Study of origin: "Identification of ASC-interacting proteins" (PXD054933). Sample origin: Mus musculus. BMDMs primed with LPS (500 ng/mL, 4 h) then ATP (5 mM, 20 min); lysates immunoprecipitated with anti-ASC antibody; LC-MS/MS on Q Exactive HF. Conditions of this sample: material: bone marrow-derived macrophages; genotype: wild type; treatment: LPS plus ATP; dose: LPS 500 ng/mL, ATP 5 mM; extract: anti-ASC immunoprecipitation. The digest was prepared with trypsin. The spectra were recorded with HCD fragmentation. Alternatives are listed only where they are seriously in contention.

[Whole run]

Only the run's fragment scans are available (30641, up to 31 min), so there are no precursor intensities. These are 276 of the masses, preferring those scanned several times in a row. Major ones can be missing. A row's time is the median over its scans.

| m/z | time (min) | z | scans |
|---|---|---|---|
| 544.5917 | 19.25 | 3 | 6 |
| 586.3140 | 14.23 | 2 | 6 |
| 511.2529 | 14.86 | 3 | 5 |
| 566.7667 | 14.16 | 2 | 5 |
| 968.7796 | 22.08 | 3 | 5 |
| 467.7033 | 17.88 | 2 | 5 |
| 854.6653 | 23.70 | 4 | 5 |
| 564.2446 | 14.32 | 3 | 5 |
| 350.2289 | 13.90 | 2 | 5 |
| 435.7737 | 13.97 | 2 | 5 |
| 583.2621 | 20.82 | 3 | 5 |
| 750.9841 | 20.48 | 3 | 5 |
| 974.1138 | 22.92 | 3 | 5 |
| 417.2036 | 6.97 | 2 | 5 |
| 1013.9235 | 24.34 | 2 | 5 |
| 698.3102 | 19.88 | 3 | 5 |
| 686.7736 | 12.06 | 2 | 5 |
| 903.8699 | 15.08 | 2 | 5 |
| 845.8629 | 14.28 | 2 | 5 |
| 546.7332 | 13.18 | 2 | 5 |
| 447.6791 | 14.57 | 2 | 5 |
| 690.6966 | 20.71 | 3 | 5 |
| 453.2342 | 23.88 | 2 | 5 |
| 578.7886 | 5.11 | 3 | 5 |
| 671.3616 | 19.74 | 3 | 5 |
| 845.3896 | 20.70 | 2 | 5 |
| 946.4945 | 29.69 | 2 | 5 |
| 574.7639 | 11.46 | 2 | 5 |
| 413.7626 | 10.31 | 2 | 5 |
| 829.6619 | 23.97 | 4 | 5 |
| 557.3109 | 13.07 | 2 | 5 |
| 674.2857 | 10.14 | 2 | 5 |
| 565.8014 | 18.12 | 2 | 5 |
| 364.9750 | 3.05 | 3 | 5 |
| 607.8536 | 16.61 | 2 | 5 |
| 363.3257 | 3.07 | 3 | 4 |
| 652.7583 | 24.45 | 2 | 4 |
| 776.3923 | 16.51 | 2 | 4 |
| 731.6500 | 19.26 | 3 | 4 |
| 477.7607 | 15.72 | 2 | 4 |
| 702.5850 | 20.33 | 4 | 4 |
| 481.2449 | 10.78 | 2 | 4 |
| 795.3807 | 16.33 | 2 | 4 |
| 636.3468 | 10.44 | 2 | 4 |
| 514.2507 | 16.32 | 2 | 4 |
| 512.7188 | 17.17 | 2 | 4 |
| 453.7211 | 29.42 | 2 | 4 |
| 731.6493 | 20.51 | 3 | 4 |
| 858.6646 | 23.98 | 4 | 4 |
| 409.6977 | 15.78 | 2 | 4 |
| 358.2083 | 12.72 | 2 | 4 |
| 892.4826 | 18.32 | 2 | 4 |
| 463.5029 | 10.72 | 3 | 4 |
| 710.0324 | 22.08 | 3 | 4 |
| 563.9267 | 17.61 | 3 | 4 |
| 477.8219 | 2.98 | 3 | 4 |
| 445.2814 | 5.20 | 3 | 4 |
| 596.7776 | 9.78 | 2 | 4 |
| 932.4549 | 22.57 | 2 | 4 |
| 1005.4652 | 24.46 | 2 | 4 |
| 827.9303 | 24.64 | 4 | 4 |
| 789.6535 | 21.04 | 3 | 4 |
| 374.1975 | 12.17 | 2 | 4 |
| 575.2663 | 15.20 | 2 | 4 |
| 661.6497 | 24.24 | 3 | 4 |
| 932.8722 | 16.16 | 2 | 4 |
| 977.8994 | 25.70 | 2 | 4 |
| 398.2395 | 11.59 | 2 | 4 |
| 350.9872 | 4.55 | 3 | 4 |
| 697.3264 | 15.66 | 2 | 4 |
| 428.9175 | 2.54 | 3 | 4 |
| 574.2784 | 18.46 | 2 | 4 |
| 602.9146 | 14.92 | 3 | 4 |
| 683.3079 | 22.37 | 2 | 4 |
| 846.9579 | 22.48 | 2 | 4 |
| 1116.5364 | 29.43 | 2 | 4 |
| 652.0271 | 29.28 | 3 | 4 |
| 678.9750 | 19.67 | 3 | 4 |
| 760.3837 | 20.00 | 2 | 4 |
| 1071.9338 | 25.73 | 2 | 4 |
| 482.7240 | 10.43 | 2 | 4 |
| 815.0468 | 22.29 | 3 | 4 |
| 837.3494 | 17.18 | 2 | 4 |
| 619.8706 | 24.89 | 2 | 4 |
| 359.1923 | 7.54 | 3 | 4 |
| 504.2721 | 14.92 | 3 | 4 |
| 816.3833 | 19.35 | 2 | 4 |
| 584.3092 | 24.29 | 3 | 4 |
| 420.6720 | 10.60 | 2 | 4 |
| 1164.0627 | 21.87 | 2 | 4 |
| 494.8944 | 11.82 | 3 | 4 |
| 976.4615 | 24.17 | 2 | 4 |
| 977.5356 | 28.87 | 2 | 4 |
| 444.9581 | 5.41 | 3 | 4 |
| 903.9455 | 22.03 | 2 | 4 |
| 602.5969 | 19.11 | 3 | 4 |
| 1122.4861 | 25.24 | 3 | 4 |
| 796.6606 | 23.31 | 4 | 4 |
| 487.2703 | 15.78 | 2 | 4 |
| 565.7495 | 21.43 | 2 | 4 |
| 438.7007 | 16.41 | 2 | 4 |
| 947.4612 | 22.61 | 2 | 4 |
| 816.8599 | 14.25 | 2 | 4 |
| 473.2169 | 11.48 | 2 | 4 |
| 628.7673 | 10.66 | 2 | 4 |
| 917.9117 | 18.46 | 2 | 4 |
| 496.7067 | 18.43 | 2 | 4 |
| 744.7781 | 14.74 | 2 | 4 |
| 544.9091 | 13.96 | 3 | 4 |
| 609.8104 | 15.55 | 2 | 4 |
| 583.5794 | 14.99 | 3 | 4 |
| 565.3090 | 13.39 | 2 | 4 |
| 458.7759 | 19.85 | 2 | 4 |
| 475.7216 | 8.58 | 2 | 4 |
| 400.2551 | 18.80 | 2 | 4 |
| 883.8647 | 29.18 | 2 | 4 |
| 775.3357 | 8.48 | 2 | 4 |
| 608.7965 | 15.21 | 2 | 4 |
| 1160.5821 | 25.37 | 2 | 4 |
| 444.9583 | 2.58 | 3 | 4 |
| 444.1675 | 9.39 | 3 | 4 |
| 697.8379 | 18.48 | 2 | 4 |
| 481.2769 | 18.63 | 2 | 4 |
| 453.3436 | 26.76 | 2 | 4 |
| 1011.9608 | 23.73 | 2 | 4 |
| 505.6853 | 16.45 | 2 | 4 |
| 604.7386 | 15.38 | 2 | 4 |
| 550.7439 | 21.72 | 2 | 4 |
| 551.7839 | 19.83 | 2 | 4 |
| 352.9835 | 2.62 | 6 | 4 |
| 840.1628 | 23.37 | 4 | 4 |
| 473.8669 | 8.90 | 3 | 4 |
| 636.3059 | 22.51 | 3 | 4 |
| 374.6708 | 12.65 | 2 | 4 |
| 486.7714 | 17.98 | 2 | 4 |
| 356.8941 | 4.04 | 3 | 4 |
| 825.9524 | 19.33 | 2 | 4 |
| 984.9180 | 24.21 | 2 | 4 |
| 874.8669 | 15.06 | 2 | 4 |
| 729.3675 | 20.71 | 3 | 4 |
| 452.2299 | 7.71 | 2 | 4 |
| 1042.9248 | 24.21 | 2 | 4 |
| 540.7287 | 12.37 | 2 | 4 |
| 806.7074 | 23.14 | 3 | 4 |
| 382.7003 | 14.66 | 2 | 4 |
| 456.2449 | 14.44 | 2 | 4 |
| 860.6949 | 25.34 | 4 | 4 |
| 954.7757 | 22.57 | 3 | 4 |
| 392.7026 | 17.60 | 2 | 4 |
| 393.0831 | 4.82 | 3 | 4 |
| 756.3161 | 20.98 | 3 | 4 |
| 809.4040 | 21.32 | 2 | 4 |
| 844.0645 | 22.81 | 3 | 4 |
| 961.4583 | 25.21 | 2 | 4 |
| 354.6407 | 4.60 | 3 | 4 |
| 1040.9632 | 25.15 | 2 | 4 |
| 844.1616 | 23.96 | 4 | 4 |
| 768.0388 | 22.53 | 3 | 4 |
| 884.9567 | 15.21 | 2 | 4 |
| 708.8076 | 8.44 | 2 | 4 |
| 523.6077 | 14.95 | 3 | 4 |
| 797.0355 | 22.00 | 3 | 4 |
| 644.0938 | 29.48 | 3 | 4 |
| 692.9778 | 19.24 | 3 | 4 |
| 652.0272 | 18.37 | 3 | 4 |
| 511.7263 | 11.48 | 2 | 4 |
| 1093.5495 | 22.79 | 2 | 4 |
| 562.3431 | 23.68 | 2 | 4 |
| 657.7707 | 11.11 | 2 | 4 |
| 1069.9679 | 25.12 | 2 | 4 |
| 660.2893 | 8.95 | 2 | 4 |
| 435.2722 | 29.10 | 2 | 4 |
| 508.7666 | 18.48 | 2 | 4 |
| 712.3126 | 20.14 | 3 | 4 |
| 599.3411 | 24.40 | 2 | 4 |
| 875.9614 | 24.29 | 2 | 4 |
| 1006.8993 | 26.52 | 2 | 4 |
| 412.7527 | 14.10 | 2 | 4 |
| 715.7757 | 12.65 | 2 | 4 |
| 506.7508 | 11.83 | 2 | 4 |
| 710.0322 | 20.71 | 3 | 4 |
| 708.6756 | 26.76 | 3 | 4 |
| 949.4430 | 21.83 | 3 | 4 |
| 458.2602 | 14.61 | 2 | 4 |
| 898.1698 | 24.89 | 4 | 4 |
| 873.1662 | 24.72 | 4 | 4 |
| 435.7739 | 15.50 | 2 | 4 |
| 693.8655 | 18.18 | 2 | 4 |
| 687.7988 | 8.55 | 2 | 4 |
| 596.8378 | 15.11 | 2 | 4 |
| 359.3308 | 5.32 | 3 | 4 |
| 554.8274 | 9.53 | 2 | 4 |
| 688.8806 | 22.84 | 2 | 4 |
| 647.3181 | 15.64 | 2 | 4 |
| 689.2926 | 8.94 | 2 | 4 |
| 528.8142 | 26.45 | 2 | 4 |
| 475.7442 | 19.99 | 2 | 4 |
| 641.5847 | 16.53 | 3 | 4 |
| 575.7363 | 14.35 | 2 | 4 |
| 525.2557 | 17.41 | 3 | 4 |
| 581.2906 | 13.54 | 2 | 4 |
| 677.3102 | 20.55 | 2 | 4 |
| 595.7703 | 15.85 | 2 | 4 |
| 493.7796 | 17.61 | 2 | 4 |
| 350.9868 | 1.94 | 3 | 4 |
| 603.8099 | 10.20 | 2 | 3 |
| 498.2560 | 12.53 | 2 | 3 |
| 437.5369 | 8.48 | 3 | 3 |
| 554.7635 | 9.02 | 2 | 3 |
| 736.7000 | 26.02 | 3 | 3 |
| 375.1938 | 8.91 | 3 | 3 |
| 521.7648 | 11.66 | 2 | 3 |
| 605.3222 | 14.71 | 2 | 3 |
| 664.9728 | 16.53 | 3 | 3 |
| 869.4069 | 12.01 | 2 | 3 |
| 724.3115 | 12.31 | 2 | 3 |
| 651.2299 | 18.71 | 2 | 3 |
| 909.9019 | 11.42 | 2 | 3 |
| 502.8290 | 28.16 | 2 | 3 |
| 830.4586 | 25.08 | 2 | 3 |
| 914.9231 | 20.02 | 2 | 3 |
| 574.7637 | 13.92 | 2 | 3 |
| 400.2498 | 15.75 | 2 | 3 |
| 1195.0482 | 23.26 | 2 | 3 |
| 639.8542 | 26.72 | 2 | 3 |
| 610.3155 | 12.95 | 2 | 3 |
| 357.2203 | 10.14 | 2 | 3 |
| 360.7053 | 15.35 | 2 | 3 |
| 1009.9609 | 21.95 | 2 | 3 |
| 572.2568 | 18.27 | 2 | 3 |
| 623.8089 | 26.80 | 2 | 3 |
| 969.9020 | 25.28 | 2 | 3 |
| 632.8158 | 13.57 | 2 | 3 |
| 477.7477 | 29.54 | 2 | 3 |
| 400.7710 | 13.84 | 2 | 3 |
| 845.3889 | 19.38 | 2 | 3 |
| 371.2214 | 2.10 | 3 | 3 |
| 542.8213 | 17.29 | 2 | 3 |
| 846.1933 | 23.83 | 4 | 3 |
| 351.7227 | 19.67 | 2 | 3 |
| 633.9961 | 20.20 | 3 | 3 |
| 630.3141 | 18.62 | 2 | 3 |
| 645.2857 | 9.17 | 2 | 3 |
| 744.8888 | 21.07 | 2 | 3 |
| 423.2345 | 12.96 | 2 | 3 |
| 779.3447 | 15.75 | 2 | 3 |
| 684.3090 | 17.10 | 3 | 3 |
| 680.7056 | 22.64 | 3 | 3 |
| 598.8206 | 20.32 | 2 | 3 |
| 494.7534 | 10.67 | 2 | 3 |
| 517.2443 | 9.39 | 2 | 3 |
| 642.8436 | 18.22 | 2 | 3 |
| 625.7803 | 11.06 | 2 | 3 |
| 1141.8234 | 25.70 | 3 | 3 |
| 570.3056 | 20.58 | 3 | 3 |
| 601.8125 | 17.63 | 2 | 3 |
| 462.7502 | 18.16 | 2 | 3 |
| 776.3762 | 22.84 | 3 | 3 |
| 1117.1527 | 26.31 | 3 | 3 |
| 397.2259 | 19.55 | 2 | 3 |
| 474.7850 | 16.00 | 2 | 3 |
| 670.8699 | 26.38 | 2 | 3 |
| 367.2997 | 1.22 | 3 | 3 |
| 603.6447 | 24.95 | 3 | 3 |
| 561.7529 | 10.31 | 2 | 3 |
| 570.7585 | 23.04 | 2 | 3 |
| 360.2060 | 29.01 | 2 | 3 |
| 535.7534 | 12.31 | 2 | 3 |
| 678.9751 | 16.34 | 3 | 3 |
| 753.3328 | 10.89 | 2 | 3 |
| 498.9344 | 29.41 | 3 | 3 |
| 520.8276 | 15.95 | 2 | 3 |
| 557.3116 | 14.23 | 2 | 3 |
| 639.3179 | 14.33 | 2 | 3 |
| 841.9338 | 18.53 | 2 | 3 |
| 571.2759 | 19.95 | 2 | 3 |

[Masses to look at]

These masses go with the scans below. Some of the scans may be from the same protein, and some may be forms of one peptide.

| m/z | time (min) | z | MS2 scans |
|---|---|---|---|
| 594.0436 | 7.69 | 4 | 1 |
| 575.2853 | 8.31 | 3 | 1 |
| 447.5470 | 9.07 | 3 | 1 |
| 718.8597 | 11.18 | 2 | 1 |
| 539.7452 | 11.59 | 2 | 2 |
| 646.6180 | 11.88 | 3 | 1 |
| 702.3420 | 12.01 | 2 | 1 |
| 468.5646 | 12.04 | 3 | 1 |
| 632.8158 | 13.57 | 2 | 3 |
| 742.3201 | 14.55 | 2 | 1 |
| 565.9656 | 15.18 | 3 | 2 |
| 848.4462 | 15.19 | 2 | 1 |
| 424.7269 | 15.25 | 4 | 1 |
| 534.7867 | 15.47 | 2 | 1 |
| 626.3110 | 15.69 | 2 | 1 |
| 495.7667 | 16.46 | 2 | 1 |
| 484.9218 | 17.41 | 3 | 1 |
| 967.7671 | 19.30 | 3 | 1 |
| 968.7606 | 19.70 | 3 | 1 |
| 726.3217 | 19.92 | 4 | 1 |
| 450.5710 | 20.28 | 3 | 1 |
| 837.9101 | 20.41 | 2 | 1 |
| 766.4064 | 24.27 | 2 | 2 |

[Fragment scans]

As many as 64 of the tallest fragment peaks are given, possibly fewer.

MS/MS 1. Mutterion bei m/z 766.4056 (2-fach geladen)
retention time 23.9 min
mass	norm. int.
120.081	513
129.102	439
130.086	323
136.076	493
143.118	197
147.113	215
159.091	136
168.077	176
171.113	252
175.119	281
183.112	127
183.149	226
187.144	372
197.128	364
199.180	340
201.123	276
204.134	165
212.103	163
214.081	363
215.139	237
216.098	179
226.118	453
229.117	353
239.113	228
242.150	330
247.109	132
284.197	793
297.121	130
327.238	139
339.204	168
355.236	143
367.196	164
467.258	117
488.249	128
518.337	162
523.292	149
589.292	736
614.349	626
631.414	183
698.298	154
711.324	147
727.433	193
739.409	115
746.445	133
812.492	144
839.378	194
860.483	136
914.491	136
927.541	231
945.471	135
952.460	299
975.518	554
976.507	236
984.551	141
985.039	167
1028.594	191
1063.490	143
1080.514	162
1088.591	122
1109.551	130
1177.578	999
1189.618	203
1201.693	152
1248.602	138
Top candidate: LDLC[+58.0055]TTVLPQIEK at M+1, fairly confident, 90%
Labelled peaks: 614.35 [y5], 129.10 [y1-H2O], 229.12 [b2], 130.09 [y1-NH3], 201.12 [a2], 927.54 [y8], 147.11 [y1], 1189.62 [y10], 727.43 [y6], 1028.59 [y9]

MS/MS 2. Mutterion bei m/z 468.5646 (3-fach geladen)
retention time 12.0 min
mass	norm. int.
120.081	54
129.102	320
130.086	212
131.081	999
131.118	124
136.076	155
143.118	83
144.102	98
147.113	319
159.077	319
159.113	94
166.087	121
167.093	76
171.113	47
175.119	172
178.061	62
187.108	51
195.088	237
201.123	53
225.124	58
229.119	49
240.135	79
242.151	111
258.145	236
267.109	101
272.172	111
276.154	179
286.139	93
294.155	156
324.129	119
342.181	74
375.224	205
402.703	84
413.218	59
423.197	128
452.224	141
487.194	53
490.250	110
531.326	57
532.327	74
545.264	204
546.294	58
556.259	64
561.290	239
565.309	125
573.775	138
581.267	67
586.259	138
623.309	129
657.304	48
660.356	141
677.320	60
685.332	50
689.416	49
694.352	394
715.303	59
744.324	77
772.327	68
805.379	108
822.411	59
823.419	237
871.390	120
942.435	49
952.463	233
Top candidate: SAVGHEYVADVEK, confident, 99%
Labelled peaks: 131.08 [a2], 129.10 [y1-H2O], 147.11 [y1], 159.08 [b2], 561.29 [y5], 195.09 [int. GH], 823.42 [y7], 258.15 [b3], 952.46 [y8], 130.09 [y1-NH3], 375.22 [y3], 545.26 [y9(2+)], 276.15 [y2], 294.16 [int. VGH], 136.08 [imm. Y], 452.22 [b5], 660.36 [y6], 573.78 [y10(2+)], 623.31 [y11(2+)], 423.20 [int. VGHE], 324.13 [int. GHE], 490.25 [y4], 267.11 [int. HE], 286.14 [int. VAD], 143.12 [int. AV-CO], 240.14 [b3-H2O], 744.32 [b7], 167.09 [int. GH-CO], 581.27 [b6], 487.19 [int. GHEY], 201.12 [int. VE-CO], 229.12 [int. VE], 171.11 [int. AV]

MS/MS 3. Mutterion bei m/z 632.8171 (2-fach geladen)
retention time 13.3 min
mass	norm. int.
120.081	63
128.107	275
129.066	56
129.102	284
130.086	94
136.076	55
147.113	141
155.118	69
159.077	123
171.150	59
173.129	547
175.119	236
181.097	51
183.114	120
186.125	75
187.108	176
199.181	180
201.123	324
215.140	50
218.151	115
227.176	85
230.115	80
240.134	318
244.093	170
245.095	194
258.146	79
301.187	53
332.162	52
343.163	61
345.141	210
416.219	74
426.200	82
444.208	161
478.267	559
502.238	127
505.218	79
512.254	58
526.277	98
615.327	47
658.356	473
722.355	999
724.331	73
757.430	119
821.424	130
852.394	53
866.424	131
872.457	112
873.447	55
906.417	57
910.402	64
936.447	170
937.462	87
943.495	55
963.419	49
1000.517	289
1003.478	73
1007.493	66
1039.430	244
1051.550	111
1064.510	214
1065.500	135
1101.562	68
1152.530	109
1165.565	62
Top candidate: VTGADVPM(ox)PYAK, confident, 99%
Labelled peaks: 722.36 [y6], 478.27 [y4], 173.13 [a2], 658.36 [y6-CH4SO], 201.12 [b2], 240.13 [b3-H2O], 1000.52 [y10-CH4SO], 129.10 [y1-H2O], 1064.51 [y10], 345.14 [int. TGAD], 245.10 [int. PM(ox)], 244.09 [int. GAD], 936.45 [y8], 444.21 [b5], 147.11 [y1], 821.42 [y7], 159.08 [int. TG], 183.11 [b2-H2O], 757.43 [y7-CH4SO], 218.15 [y2], 872.46 [y8-CH4SO], 130.09 [y1-NH3], 426.20 [b5-H2O], 230.12 [int. TGA], 258.15 [b3], 1101.56 [y11-CH4SO], 1007.49 [y9], 1165.57 [y11], 343.16 [int. GADV], 129.07 [int. GA], 943.50 [y9-CH4SO], 136.08 [imm. Y], 332.16 [int. PYA]

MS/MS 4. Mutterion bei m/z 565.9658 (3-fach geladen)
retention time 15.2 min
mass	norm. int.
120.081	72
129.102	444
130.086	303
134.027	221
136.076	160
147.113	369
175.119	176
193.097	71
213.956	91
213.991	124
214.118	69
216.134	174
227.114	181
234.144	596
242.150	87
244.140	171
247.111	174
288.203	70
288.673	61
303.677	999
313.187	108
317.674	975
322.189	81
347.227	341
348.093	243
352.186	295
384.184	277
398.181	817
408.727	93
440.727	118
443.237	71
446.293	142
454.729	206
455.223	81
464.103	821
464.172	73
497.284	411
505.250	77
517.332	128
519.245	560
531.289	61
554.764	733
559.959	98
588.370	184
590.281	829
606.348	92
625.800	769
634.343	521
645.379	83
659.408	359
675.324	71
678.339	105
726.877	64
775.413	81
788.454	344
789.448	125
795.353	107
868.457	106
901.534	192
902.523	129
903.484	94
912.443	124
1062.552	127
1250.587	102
Top candidate: SRPVGHC[+58.0055]LEAAAVLSK, fairly confident, 90%
Labelled peaks: 317.67 [b6(2+)], 590.28 [b11(2+)], 398.18 [b7(2+)], 625.80 [b12(2+)], 554.76 [b10(2+)], 234.14 [y2], 519.25 [b9(2+)], 634.34 [b6], 129.10 [y1-H2O], 497.28 [b5], 147.11 [y1], 659.41 [y7], 788.45 [y8], 347.23 [y3], 130.09 [y1-NH3], 454.73 [b8(2+)], 901.53 [y9], 588.37 [y6], 227.11 [b2-NH3], 216.13 [y2-H2O], 244.14 [b2], 446.29 [y4], 517.33 [y5], 1062.55 [y10], 313.19 [int. AAAV], 795.35 [b7], 1250.59 [b12], 559.96 [p-H2O(3+)], 606.35 [a6], 242.15 [int. AAV], 675.32 [b13(2+)], 214.12 [int. AAA], 726.88 [y14(2+)]

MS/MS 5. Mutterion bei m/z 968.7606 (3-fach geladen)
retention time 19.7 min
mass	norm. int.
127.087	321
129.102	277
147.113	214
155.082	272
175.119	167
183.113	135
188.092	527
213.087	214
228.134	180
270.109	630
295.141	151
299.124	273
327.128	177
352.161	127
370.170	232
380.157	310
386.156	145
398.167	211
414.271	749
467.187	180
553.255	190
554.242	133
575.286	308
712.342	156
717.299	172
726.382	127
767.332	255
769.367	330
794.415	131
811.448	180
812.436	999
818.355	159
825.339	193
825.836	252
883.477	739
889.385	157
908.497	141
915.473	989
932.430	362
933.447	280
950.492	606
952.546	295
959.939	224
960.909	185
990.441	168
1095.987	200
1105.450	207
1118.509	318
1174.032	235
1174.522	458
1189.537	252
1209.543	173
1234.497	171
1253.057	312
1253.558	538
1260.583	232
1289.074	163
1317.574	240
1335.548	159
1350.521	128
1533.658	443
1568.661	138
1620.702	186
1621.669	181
Top candidate: GPN[+0.9840]GASAGVAAQHSQC[+58.0055]FAAWYGHC[+58.0055]PGLK at M+2, fairly confident, 90%
Labelled peaks: 414.27 [y4], 270.11 [b3], 1253.56 [y23(2+) iso1], 932.43 [y8], 769.37 [y7], 127.09 [a2], 1118.51 [y9], 1253.06 [y23(2+)], 380.16 [b5-H2O], 575.29 [y5], 129.10 [y1-H2O], 155.08 [b2], 1189.54 [y10], 1317.57 [b15-NH3], 1174.03 [y21(2+)], 370.17 [a5], 1260.58 [y11], 147.11 [y1], 398.17 [b5], 960.91 [y16(2+)], 467.19 [b6-H2O], 228.13 [int. AGV], 327.13 [b4], 1209.54 [y22(2+)], 712.34 [y6], 1568.66 [y13]

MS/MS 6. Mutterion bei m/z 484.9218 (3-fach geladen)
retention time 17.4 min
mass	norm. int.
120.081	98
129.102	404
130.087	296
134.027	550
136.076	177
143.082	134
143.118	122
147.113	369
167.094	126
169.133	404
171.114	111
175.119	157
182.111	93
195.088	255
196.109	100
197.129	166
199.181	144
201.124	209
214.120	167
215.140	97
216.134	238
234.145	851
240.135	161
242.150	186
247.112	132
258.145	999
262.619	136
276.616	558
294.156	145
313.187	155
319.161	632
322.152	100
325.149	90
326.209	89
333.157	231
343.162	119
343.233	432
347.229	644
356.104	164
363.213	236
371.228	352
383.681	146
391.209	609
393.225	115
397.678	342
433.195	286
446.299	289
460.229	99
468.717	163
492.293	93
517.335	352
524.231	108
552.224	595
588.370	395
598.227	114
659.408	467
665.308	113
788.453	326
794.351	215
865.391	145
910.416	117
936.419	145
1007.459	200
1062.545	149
Compared with scan 4, this peptide measures about 243.13 Da lighter. The peaks in common include scan 4's y2, y3, y4, y5, y6, y7, y8 and y10. Shifted by that mass, divided by the ion's charge: scan 4's b6 to 391.21 (b4 here), b6(2+) to 196.11 (b4(2+) here), b7 to 552.22 (b5 here), b7(2+) to 276.62 (b5(2+) here), b8(2+) to 333.16 (b6(2+) here).
Top candidate: PVGHC[+58.0055]LEAAAVLSK, fairly confident, 90%
Labelled peaks: 234.15 [y2], 347.23 [y3], 391.21 [b4], 552.22 [b5], 276.62 [b5(2+)], 659.41 [y7], 169.13 [a2], 129.10 [y1-H2O], 588.37 [y6], 147.11 [y1], 517.34 [y5], 371.23 [int. AVLS], 397.68 [b7(2+)], 788.45 [y8], 130.09 [y1-NH3], 446.30 [y4], 433.20 [b8(2+)], 195.09 [int. GH], 216.13 [y2-H2O], 363.21 [a4], 333.16 [b6(2+)], 794.35 [b7], 201.12 [int. LS], 1007.46 [b10], 242.15 [int. AAV], 214.12 [int. AAA], 197.13 [b2], 356.10 [int. GHC[+58.0055]], 468.72 [b9(2+)], 313.19 [int. AAAV], 1062.55 [y10], 294.16 [int. VGH], 865.39 [b8], 936.42 [b9], 143.08 [int. AA], 167.09 [int. GH-CO], 143.12 [int. AV-CO], 343.16 [int. EAAA], 665.31 [b6], 171.11 [int. AV], 524.23 [a5], 196.11 [b4(2+)], 215.14 [y4-NH3(2+)]

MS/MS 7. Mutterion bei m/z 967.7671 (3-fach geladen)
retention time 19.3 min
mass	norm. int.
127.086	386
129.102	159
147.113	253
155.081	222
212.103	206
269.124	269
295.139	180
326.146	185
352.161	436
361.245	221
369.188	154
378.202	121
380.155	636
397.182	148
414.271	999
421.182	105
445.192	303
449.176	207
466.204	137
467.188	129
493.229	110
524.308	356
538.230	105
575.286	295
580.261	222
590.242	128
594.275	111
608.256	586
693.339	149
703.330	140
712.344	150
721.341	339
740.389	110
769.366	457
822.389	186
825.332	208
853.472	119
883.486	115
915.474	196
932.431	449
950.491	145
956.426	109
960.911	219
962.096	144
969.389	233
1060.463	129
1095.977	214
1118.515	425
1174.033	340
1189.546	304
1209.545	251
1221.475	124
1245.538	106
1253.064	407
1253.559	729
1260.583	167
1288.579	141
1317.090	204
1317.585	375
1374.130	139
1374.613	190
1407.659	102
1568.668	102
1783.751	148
Top candidate: GPNGASAGVAAQHSQC[+58.0055]FAAWYGHC[+58.0055]PGLK, fairly confident, 90%
Labelled peaks: 414.27 [y4], 1253.56 [y23(2+) iso1], 380.16 [b5-NH3], 769.37 [y7], 932.43 [y8], 1253.06 [y23(2+)], 127.09 [a2], 1317.59 [y25(2+) iso1], 1174.03 [y21(2+)], 1189.55 [y10], 575.29 [y5], 269.12 [b3], 147.11 [y1], 1209.55 [y22(2+)], 155.08 [b2], 960.91 [y16(2+)], 1095.98 [y19(2+)], 212.10 [int. PN], 1317.09 [y25(2+)], 326.15 [b4], 1260.58 [y11], 129.10 [y1-H2O], 369.19 [a5], 712.34 [y6], 693.34 [b9-H2O], 397.18 [b5], 962.10 [p-NH3(3+)], 1288.58 [y24(2+)], 466.20 [b6-H2O], 467.19 [b6-NH3], 1060.46 [y18(2+)], 538.23 [b7-NH3], 1407.66 [y12], 1568.67 [y13]

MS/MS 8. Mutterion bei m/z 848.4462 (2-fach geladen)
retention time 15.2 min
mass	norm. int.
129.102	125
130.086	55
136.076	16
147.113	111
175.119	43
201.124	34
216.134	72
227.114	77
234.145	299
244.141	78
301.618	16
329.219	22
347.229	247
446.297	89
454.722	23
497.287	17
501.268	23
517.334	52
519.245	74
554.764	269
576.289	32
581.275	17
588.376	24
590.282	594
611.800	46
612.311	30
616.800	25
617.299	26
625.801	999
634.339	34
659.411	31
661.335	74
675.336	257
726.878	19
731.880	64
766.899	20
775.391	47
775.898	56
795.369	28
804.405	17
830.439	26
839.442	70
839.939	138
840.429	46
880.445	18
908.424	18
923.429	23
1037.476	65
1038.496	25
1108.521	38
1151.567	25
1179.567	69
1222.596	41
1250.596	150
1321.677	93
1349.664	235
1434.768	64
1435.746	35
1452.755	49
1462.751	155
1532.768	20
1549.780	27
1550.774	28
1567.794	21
The same neutral mass as scan 4, at another charge and at about the same time. Shared peaks include scan 4's y1, y2, y3, y4, y5, y6, y7 and y14(2+).
Top candidate: SRPVGHC[+58.0055]LEAAAVLSK, fairly confident, 90%
Labelled peaks: 625.80 [b12(2+)], 590.28 [b11(2+)], 234.15 [y2], 554.76 [b10(2+)], 675.34 [b13(2+)], 347.23 [y3], 1349.66 [b13], 1462.75 [b14], 1250.60 [b12], 839.94 [p-NH3(2+)], 129.10 [y1-H2O], 147.11 [y1], 1321.68 [a13], 446.30 [y4], 244.14 [b2], 227.11 [b2-NH3], 519.25 [b9(2+)], 216.13 [y2-H2O], 839.44 [p-H2O(2+)], 1179.57 [b11], 1037.48 [b9], 731.88 [b14(2+)], 775.90 [b15(2+) iso1], 130.09 [y1-NH3], 517.33 [y5], 1452.76 [y14], 775.39 [b15(2+)], 1222.60 [a12], 1108.52 [b10], 634.34 [b6], 201.12 [int. LS], 659.41 [y7], 1550.77 [b15 iso1], 1549.78 [b15], 617.30 [b12-H2O(2+) iso1], 1151.57 [a11], 616.80 [b12-H2O(2+)], 588.38 [y6], 454.72 [b8(2+)], 329.22 [y3-H2O], 1532.77 [b15-NH3], 726.88 [y14(2+)], 497.29 [b5], 581.28 [b11-H2O(2+)]

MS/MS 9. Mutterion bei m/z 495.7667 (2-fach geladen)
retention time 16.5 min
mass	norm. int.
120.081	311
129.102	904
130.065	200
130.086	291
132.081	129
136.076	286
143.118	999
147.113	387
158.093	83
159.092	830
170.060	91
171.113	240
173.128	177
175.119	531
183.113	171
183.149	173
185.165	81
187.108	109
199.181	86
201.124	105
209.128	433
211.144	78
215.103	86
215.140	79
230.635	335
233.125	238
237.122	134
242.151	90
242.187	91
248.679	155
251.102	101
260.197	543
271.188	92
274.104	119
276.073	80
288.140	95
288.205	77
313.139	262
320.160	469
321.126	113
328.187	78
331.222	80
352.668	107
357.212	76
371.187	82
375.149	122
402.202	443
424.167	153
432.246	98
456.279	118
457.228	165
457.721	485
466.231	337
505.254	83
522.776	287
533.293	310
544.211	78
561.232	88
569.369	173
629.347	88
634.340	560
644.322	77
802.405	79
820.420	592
Top candidate: AVWTTGDIK, confident, 99%
Labelled peaks: 143.12 [a2], 129.10 [y1-H2O], 159.09 [imm. W], 820.42 [y7], 634.34 [y6], 260.20 [y2], 402.20 [y7-NH3(2+)], 147.11 [y1], 533.29 [y5], 130.09 [y1-NH3], 171.11 [b2], 375.15 [int. TTGD], 274.10 [int. TGD], 432.25 [y4], 242.19 [y2-H2O], 802.41 [y7-H2O], 357.21 [y3-H2O]

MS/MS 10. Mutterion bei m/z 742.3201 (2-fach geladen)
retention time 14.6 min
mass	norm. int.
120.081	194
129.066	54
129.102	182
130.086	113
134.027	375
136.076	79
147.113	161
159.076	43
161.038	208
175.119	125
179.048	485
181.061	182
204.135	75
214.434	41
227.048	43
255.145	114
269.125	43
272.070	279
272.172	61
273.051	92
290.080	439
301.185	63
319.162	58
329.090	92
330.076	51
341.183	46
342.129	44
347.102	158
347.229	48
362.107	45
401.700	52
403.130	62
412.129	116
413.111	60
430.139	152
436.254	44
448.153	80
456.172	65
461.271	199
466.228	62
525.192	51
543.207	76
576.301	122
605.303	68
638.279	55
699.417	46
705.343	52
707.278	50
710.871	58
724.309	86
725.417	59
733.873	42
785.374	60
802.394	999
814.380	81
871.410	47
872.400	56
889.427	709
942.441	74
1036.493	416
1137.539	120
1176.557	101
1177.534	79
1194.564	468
Top candidate: C[+58.0055]QGTFSPEDNSIK, fairly confident, 90%
Labelled peaks: 802.39 [y7], 889.43 [y8], 1194.56 [y11], 290.08 [b2], 1036.49 [y9], 134.03 [a1], 272.07 [b2-H2O], 461.27 [y4], 120.08 [imm. F], 129.10 [y1-H2O], 147.11 [y1], 347.10 [b3], 430.14 [b4-H2O], 576.30 [y5], 1137.54 [y10], 130.09 [y1-NH3], 1176.56 [y11-H2O], 273.05 [b2-NH3], 329.09 [b3-H2O], 448.15 [b4], 1177.53 [y11-NH3], 543.21 [int. PEDNS], 456.17 [int. PEDN], 785.37 [y7-NH3], 872.40 [y8-NH3], 401.70 [y7(2+)], 705.34 [y6], 330.08 [b3-NH3], 347.23 [y3], 871.41 [y8-H2O], 342.13 [int. PED], 159.08 [int. GT]

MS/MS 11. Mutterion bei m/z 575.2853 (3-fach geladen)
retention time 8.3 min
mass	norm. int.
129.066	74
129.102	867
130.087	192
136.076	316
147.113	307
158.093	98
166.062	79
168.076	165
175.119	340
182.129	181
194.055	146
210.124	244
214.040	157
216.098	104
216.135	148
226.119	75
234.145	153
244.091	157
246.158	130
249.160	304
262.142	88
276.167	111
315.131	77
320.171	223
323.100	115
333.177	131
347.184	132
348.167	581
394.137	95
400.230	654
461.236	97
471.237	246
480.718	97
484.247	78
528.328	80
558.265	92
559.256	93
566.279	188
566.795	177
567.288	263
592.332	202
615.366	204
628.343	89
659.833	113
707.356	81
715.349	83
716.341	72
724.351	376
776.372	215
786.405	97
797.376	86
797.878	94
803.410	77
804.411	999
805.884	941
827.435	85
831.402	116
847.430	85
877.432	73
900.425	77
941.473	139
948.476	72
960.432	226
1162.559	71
Top candidate: IYERPSTTC[+58.0055]SKPQR, fairly confident, 90%
Labelled peaks: 805.88 [y13(2+)], 400.23 [y3], 724.35 [y12(2+)], 175.12 [y1], 136.08 [imm. Y], 249.16 [a2], 776.37 [y6], 615.37 [y5], 659.83 [y11(2+)], 158.09 [y1-NH3], 797.88 [y13-NH3(2+) iso1], 797.38 [y13-NH3(2+)], 847.43 [b7], 715.35 [y12-H2O(2+)], 528.33 [y4], 877.43 [y7], 948.48 [b8], 1162.56 [y10]

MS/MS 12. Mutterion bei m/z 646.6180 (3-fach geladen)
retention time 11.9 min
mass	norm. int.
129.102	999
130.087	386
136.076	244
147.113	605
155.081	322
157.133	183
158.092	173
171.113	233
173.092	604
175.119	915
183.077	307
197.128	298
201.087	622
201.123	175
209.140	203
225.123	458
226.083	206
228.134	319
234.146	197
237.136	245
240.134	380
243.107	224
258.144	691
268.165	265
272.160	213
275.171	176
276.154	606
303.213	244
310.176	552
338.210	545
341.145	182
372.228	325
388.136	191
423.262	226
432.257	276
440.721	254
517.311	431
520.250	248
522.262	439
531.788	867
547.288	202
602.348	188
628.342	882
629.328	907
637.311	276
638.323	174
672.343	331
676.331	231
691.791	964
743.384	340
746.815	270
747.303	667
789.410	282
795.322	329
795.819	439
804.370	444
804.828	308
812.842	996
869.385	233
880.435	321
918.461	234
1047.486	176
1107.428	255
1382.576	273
Top candidate: EAINQGM(diox)DEELERDEK, fairly confident, 85% or something else, doubtful, 15%
Labelled peaks: 129.10 [y1-H2O], 812.84 [y13(2+)], 691.79 [y11(2+)], 258.14 [y2-H2O], 747.30 [y12-NH3(2+)], 201.09 [b2], 276.15 [y2], 147.11 [y1], 173.09 [a2], 130.09 [y1-NH3], 183.08 [b2-H2O], 789.41 [y6], 1382.58 [y11], 746.82 [y12-H2O(2+)], 918.46 [y7], 869.39 [y14(2+)], 676.33 [y5], 547.29 [y4], 1047.49 [y8]

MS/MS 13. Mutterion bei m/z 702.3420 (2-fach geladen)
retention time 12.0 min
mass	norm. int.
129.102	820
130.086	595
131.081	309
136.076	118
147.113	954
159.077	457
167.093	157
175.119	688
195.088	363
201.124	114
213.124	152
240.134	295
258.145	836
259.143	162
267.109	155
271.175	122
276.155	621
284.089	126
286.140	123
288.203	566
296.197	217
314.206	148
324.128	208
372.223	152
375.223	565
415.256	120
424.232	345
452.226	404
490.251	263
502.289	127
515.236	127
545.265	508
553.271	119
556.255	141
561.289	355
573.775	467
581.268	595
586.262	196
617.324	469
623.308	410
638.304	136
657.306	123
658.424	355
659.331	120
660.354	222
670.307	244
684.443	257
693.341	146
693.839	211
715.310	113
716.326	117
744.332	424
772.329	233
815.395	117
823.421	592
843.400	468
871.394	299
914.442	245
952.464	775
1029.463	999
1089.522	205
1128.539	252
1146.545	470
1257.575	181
The same neutral mass as scan 2, at another charge and at about the same time. Shared peaks include scan 2's y4, y5, y6, y7, y8, y9(2+), y10(2+) and y11(2+).
Top candidate: SAVGHEYVADVEK, confident, 99%
Labelled peaks: 1029.46 [b10], 147.11 [y1], 258.15 [b3], 129.10 [y1-H2O], 952.46 [y8], 276.16 [y2], 130.09 [y1-NH3], 581.27 [b6], 823.42 [y7], 375.22 [y3], 545.27 [y9(2+)], 1146.55 [y10], 843.40 [b8], 573.78 [y10(2+)], 159.08 [b2], 744.33 [b7], 623.31 [y11(2+)], 452.23 [b5], 195.09 [int. GH], 561.29 [y5], 424.23 [a5], 131.08 [a2], 240.13 [b3-H2O], 490.25 [y4], 1128.54 [b11], 914.44 [b9], 660.35 [y6], 693.84 [p-H2O(2+) iso1], 324.13 [int. GHE], 1089.52 [y9], 1257.58 [b12], 167.09 [int. GH-CO], 267.11 [int. HE], 693.34 [p-H2O(2+)], 515.24 [b10(2+)], 286.14 [int. VAD], 553.27 [a6], 136.08 [imm. Y]

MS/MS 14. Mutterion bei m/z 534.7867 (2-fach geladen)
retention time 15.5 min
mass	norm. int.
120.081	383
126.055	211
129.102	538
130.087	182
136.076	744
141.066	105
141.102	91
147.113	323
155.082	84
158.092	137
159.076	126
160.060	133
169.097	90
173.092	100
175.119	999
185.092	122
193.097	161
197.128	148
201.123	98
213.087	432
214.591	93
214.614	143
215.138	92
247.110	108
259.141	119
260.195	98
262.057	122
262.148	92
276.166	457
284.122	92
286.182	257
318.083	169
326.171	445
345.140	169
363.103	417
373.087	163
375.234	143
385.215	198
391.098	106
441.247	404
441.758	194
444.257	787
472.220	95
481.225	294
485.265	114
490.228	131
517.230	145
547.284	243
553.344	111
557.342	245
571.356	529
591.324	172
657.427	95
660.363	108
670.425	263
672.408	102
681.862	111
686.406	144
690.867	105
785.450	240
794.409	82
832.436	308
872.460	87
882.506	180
Top candidate: GEPDIIPATR, confident, 99%
Labelled peaks: 175.12 [y1], 444.26 [y4], 276.17 [y2], 326.17 [int. PDI], 670.43 [y6], 557.34 [y5], 785.45 [y7], 441.76 [y8(2+)], 882.51 [y8], 158.09 [y1-NH3], 159.08 [a2], 259.14 [y2-NH3], 284.12 [b3]

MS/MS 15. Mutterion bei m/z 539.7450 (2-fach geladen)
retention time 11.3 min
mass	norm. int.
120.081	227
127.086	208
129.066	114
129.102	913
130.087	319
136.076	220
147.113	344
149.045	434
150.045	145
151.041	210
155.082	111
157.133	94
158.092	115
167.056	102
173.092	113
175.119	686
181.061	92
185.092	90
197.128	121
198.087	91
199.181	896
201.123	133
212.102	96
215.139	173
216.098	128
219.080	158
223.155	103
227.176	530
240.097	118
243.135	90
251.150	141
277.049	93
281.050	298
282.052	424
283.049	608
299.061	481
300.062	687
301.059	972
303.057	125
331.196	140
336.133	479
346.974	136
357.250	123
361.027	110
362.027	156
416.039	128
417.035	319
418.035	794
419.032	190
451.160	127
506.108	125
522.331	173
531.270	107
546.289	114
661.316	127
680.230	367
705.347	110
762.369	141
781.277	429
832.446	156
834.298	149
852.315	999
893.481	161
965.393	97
Top candidate: LLATGGDDC[+58.0055]R, fairly confident, 90%
Labelled peaks: 852.32 [y8], 199.18 [a2], 175.12 [y1], 227.18 [b2], 336.13 [y2], 781.28 [y7], 680.23 [y6], 834.30 [y8-H2O], 216.10 [int. TGG], 451.16 [y3], 158.09 [y1-NH3], 965.39 [y9], 198.09 [int. TGG-H2O]

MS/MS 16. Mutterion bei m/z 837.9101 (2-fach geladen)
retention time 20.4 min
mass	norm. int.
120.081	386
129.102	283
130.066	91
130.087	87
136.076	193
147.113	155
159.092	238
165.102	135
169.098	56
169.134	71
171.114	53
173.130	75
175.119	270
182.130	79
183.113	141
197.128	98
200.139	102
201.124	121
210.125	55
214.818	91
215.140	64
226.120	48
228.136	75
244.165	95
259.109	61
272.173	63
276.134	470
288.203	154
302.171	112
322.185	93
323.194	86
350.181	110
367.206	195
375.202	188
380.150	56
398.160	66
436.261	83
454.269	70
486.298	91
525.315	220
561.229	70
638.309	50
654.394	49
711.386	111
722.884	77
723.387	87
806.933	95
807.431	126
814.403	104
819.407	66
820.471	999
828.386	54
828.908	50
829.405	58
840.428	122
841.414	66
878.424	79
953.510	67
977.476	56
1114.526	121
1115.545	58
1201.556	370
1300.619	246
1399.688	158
Top candidate: FQVVSC[+58.0055]IEGEPGPVR, fairly confident, 90%
Labelled peaks: 276.13 [b2], 120.08 [imm. F], 1201.56 [y11], 175.12 [y1], 1300.62 [y12], 525.32 [y5], 375.20 [b3], 1399.69 [y13], 840.43 [y8], 1114.53 [y10], 711.39 [y7], 953.51 [y9], 259.11 [b2-NH3], 829.41 [p-NH3(2+)], 828.91 [p-H2O(2+)]

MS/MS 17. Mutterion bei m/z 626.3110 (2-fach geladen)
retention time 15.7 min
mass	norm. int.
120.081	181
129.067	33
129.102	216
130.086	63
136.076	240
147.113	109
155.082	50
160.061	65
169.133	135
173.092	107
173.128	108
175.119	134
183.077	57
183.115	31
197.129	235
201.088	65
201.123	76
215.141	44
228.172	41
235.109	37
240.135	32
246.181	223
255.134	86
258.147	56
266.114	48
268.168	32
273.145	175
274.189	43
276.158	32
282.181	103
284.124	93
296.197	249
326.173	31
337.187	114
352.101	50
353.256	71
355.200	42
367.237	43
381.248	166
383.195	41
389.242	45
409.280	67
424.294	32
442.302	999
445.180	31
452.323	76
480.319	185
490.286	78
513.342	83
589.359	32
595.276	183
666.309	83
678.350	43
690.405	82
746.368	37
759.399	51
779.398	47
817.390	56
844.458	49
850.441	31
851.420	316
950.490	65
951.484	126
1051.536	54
Top candidate: EATVC[+58.0055]TVTLEK, fairly confident, 90%
Labelled peaks: 851.42 [y7], 129.10 [y1-H2O], 147.11 [y1], 173.09 [a2], 284.12 [b3-H2O], 690.41 [y6], 490.29 [y4], 950.49 [y8], 201.09 [b2], 130.09 [y1-NH3], 183.08 [b2-H2O], 258.15 [y2-H2O], 1051.54 [y9], 389.24 [y3], 383.20 [b4-H2O], 589.36 [y5], 276.16 [y2]

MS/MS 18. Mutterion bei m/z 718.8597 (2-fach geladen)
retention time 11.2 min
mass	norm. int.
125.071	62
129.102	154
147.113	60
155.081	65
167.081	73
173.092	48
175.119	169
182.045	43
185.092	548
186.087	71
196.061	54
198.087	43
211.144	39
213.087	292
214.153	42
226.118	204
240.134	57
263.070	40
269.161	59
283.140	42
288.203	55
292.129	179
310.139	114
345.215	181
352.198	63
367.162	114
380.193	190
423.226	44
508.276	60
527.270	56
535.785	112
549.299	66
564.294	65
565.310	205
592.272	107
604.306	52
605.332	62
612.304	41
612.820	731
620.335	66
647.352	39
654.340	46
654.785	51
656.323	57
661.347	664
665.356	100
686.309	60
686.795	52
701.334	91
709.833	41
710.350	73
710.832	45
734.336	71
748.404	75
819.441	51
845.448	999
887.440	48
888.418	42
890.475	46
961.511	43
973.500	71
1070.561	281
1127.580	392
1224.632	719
Top candidate: DPPGPQPQASSSIR, confident, 99%
Labelled peaks: 845.45 [y8], 612.82 [y12(2+)], 1224.63 [y12], 661.35 [y13(2+)], 185.09 [a2], 1127.58 [y11], 213.09 [b2], 1070.56 [y10], 226.12 [int. PQ], 380.19 [int. PGPQ], 292.13 [b3-H2O], 175.12 [y1], 367.16 [b4], 310.14 [b3], 535.79 [y10(2+)], 592.27 [b6], 710.35 [p-NH3(2+)], 973.50 [y9], 549.30 [y5], 620.34 [y6], 155.08 [int. PG], 564.29 [y11(2+)], 527.27 [y10-NH3(2+)], 288.20 [y2], 604.31 [y12-NH3(2+)], 423.23 [y8(2+)], 283.14 [int. GPQ], 888.42 [b9]

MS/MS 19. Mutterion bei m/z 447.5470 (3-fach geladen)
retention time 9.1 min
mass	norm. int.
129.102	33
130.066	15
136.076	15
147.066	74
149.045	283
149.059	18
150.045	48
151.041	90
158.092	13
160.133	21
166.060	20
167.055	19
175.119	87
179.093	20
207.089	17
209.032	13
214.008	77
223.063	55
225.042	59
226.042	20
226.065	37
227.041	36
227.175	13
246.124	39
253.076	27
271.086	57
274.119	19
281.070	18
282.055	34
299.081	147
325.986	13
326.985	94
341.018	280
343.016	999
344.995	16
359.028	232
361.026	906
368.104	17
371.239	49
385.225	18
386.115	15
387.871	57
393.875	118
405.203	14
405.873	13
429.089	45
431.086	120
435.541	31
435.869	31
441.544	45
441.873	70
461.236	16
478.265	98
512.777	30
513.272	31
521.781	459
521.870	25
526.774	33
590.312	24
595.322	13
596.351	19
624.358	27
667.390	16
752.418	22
Top candidate: C[+58.0055]HSWQNRPVR, fairly confident, 90%
Labelled peaks: 521.78 [y8(2+)], 299.08 [b2], 393.88 [y9(3+)], 478.27 [y7(2+)], 175.12 [y1], 441.87 [p-NH3(3+)], 271.09 [a2], 371.24 [y3], 150.05 [b2(2+)], 441.54 [p-H2O(3+)], 513.27 [y8-NH3(2+)], 512.78 [y8-H2O(2+)], 624.36 [y5-NH3], 590.31 [y9(2+)], 752.42 [y6-NH3], 385.23 [y6(2+)], 281.07 [b2-H2O], 368.10 [b3-H2O], 386.12 [b3], 158.09 [y1-NH3]

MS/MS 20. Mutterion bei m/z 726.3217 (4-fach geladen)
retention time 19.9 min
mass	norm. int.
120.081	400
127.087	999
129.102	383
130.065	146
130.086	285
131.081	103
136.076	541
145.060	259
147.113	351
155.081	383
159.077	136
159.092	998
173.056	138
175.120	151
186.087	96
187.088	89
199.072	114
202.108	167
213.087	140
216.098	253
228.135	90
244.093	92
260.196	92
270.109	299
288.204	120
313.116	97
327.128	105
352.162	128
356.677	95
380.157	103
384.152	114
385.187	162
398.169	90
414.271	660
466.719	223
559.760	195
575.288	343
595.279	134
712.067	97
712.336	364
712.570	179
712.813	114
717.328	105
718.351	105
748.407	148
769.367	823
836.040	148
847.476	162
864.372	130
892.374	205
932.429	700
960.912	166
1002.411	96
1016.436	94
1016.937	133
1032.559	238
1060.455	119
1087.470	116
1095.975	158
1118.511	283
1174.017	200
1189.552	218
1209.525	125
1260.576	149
Against scan 7, this peptide measures about 0.98 Da heavier. Shared peaks include that scan's y7, y8, y10, y11, y16(2+), y18(2+), y21(2+) and y22(2+). Shifted by that mass: scan 7's b3 to 270.11, b4 to 327.13, b5 to 398.17.
Top candidate: GPN[+0.9840]GASAGVAAQHSQC[+58.0055]FAAWYGHC[+58.0055]PGLK, fairly confident, 90%
Labelled peaks: 127.09 [a2], 159.09 [imm. W], 769.37 [y7], 932.43 [y8], 414.27 [y4], 136.08 [imm. Y], 120.08 [imm. F], 129.10 [y1-H2O], 155.08 [b2], 712.34 [b9], 147.11 [y1], 575.29 [y5], 270.11 [b3], 130.09 [y1-NH3], 1118.51 [y9], 145.06 [int. N[+0.9840]G-CO], 216.10 [int. SQ], 466.72 [y8(2+)], 1189.55 [y10], 892.37 [y15(2+)], 1174.02 [y21(2+)], 559.76 [y9(2+)], 960.91 [y16(2+)], 385.19 [y7(2+)], 1095.98 [b22(2+)], 1260.58 [y11], 213.09 [int. PN[+0.9840]], 173.06 [int. N[+0.9840]G], 159.08 [int. AS], 595.28 [y10(2+)], 1016.94 [y17-NH3(2+) iso1], 1209.53 [y22(2+)], 1060.46 [y18(2+)], 1087.47 [b22-NH3(2+)], 327.13 [b4], 131.08 [int. AS-CO], 380.16 [b5-H2O], 712.07 [y27(4+)], 356.68 [y6(2+)], 1016.44 [y17-NH3(2+)], 244.09 [int. N[+0.9840]GA], 260.20 [y2], 398.17 [b5], 228.14 [int. AGV]

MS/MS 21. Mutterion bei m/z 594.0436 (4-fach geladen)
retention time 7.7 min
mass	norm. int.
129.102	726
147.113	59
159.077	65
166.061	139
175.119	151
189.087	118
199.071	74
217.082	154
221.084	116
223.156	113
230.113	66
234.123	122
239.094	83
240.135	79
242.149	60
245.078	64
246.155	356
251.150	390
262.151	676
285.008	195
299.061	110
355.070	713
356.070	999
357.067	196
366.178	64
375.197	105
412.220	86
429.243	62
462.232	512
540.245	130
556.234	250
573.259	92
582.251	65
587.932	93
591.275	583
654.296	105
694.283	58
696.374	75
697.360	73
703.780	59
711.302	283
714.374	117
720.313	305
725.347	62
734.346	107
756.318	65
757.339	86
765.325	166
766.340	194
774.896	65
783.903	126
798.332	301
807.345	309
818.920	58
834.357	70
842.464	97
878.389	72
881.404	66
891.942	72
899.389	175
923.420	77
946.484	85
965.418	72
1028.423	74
Top candidate: KATQVGEKPPKDESASEESEAR, confident, 99%
Labelled peaks: 591.28 [y5], 462.23 [y4], 246.16 [y2], 807.35 [y7], 720.31 [y6], 766.34 [y14(2+)], 175.12 [y1], 783.90 [b15(2+)], 714.37 [b7], 375.20 [y3], 842.46 [b8], 573.26 [y5-H2O], 757.34 [y14-H2O(2+)], 412.22 [b4-NH3], 923.42 [y17(2+)], 696.37 [b7-H2O], 697.36 [b7-NH3], 965.42 [y9], 891.94 [b17(2+)], 878.39 [y8], 774.90 [b15-H2O(2+)], 429.24 [b4], 725.35 [y20(3+)], 818.92 [b16-NH3(2+)]

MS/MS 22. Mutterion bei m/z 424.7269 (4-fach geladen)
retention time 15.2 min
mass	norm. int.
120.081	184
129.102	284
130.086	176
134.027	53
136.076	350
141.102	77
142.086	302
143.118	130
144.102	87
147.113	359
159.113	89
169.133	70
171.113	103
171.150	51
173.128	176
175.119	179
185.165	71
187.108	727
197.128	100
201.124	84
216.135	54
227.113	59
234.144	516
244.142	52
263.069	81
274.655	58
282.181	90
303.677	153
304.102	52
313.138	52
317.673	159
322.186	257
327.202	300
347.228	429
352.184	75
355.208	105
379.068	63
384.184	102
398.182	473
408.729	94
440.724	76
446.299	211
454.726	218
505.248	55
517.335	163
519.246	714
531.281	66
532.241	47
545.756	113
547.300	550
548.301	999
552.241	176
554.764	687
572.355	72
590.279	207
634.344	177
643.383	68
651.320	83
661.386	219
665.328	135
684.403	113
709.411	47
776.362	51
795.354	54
Same neutral mass as scan 8, at another charge and at about the same time. Shared peaks include scan 8's b9(2+), b10(2+), b11(2+), y1, y2, y3, y4 and y5.
Top candidate: SRPVGHC[+58.0055]LEAAAVLSK, fairly confident, 90%
Labelled peaks: 519.25 [b9(2+)], 554.76 [b10(2+)], 234.14 [y2], 398.18 [b7(2+)], 347.23 [y3], 147.11 [y1], 129.10 [y1-H2O], 454.73 [b8(2+)], 446.30 [y4], 590.28 [b11(2+)], 634.34 [b6], 130.09 [y1-NH3], 517.34 [y5], 317.67 [b6(2+)], 545.76 [b10-H2O(2+)], 227.11 [b2-NH3], 216.14 [y2-H2O], 795.35 [b7], 244.14 [b2]

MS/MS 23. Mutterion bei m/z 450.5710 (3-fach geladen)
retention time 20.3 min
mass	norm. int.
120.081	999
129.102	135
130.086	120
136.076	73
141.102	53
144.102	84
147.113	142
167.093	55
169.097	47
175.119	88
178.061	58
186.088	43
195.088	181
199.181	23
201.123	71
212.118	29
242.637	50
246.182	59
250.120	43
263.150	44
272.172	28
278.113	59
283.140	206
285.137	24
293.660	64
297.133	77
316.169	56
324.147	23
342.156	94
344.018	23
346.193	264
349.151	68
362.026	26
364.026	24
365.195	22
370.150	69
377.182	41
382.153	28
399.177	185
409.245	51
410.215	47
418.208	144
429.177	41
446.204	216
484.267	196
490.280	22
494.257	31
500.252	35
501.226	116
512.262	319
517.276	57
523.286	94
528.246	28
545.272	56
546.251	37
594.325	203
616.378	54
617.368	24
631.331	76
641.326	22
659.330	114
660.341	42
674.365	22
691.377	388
Top candidate: GHFGLFPANYVK, confident, 99%
Labelled peaks: 120.08 [imm. F], 691.38 [y6], 512.26 [b5], 346.19 [y6(2+)], 446.20 [int. PANY], 283.14 [int. PAN], 594.33 [y5], 484.27 [a5], 399.18 [b4], 195.09 [b2], 147.11 [y1], 129.10 [y1-H2O], 130.09 [y1-NH3], 659.33 [b6], 523.29 [y4], 342.16 [b3], 631.33 [a6], 136.08 [imm. Y], 349.15 [int. ANY], 246.18 [y2], 278.11 [int. NY], 545.27 [int. PANYV], 167.09 [a2], 141.10 [int. PA-CO], 409.25 [y3], 169.10 [int. PA], 250.12 [int. NY-CO], 186.09 [int. AN], 377.18 [int. NYV], 285.14 [int. HF], 324.15 [b3-H2O], 641.33 [b6-H2O]

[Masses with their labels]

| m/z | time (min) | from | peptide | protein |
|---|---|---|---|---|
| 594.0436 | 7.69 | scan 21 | KATQVGEKPPKDESASEESEAR | Vasp |
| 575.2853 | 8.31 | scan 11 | IYERPSTTC[+58.0055]SKPQR | Katnb1 |
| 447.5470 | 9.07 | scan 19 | C[+58.0055]HSWQNRPVR | Fcgr4 |
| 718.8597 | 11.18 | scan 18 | DPPGPQPQASSSIR | Il16 |
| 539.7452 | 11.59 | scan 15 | LLATGGDDC[+58.0055]R | Katnb1 |
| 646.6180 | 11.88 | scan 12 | EAINQGM(diox)DEELERDEK | Pdhb |
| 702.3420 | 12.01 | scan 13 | SAVGHEYVADVEK | Hcls1 |
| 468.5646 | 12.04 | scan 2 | SAVGHEYVADVEK | Hcls1 |
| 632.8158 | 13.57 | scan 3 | VTGADVPM(ox)PYAK | Pdhb |
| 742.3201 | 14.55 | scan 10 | C[+58.0055]QGTFSPEDNSIK | Fcgr4 |
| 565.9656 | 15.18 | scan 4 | SRPVGHC[+58.0055]LEAAAVLSK | Pdhb |
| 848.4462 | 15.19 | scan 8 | SRPVGHC[+58.0055]LEAAAVLSK | Pdhb |
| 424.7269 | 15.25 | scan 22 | SRPVGHC[+58.0055]LEAAAVLSK | Pdhb |
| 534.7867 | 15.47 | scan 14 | GEPDIIPATR | Katnb1 |
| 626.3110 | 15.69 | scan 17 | EATVC[+58.0055]TVTLEK | Il16 |
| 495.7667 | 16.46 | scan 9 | AVWTTGDIK | Katnb1 |
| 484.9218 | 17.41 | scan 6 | PVGHC[+58.0055]LEAAAVLSK | Pdhb |
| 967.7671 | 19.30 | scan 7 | GPNGASAGVAAQHSQC[+58.0055]FAAWYGHC[+58.0055]PGLK | Pdhb |
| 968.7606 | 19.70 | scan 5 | GPN[+0.9840]GASAGVAAQHSQC[+58.0055]FAAWYGHC[+58.0055]PGLK at M+2 | Pdhb |
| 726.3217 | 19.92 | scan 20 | GPN[+0.9840]GASAGVAAQHSQC[+58.0055]FAAWYGHC[+58.0055]PGLK | Pdhb |
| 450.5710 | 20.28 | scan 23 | GHFGLFPANYVK | Hcls1 |
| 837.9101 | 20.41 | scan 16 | FQVVSC[+58.0055]IEGEPGPVR | Katnb1 |
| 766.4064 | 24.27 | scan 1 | LDLC[+58.0055]TTVLPQIEK at M+1 | Katnb1 |

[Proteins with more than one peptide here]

- Scans 1, 9, 11, 14, 15 and 16: 6 peptides of Katanin p80 WD40 repeat-containing subunit B1 (Katnb1, Q8BG40). These scans cover residues 35-44, 221-235, 336-349, 453-462, 517-525 and 556-568 of its 658 residues.
- Scans 2, 13 and 23: 2 peptides of Hematopoietic lineage cell-specific protein (Hcls1, P49710). These scans cover residues 97-109 and 473-484 of its 486 residues.
- Scans 3, 4, 5, 6, 7, 8, 12, 20 and 22: 5 peptides of Pyruvate dehydrogenase E1 component subunit beta, mitochondrial (Pdhb, Q9D051). These scans cover residues 37-52, 146-173, 243-258 and 325-336 of its 359 residues.
- Scans 10 and 19: 2 peptides of Low affinity immunoglobulin gamma Fc region receptor III-A (Fcgr4, A0A0B4J1G0). These scans cover residues 46-58 and 127-136 of its 249 residues.
- Scans 17 and 18: 2 peptides of Pro-interleukin-16 (Il16, O54824). These scans cover residues 821-834 and 1221-1231 of its 1322 residues.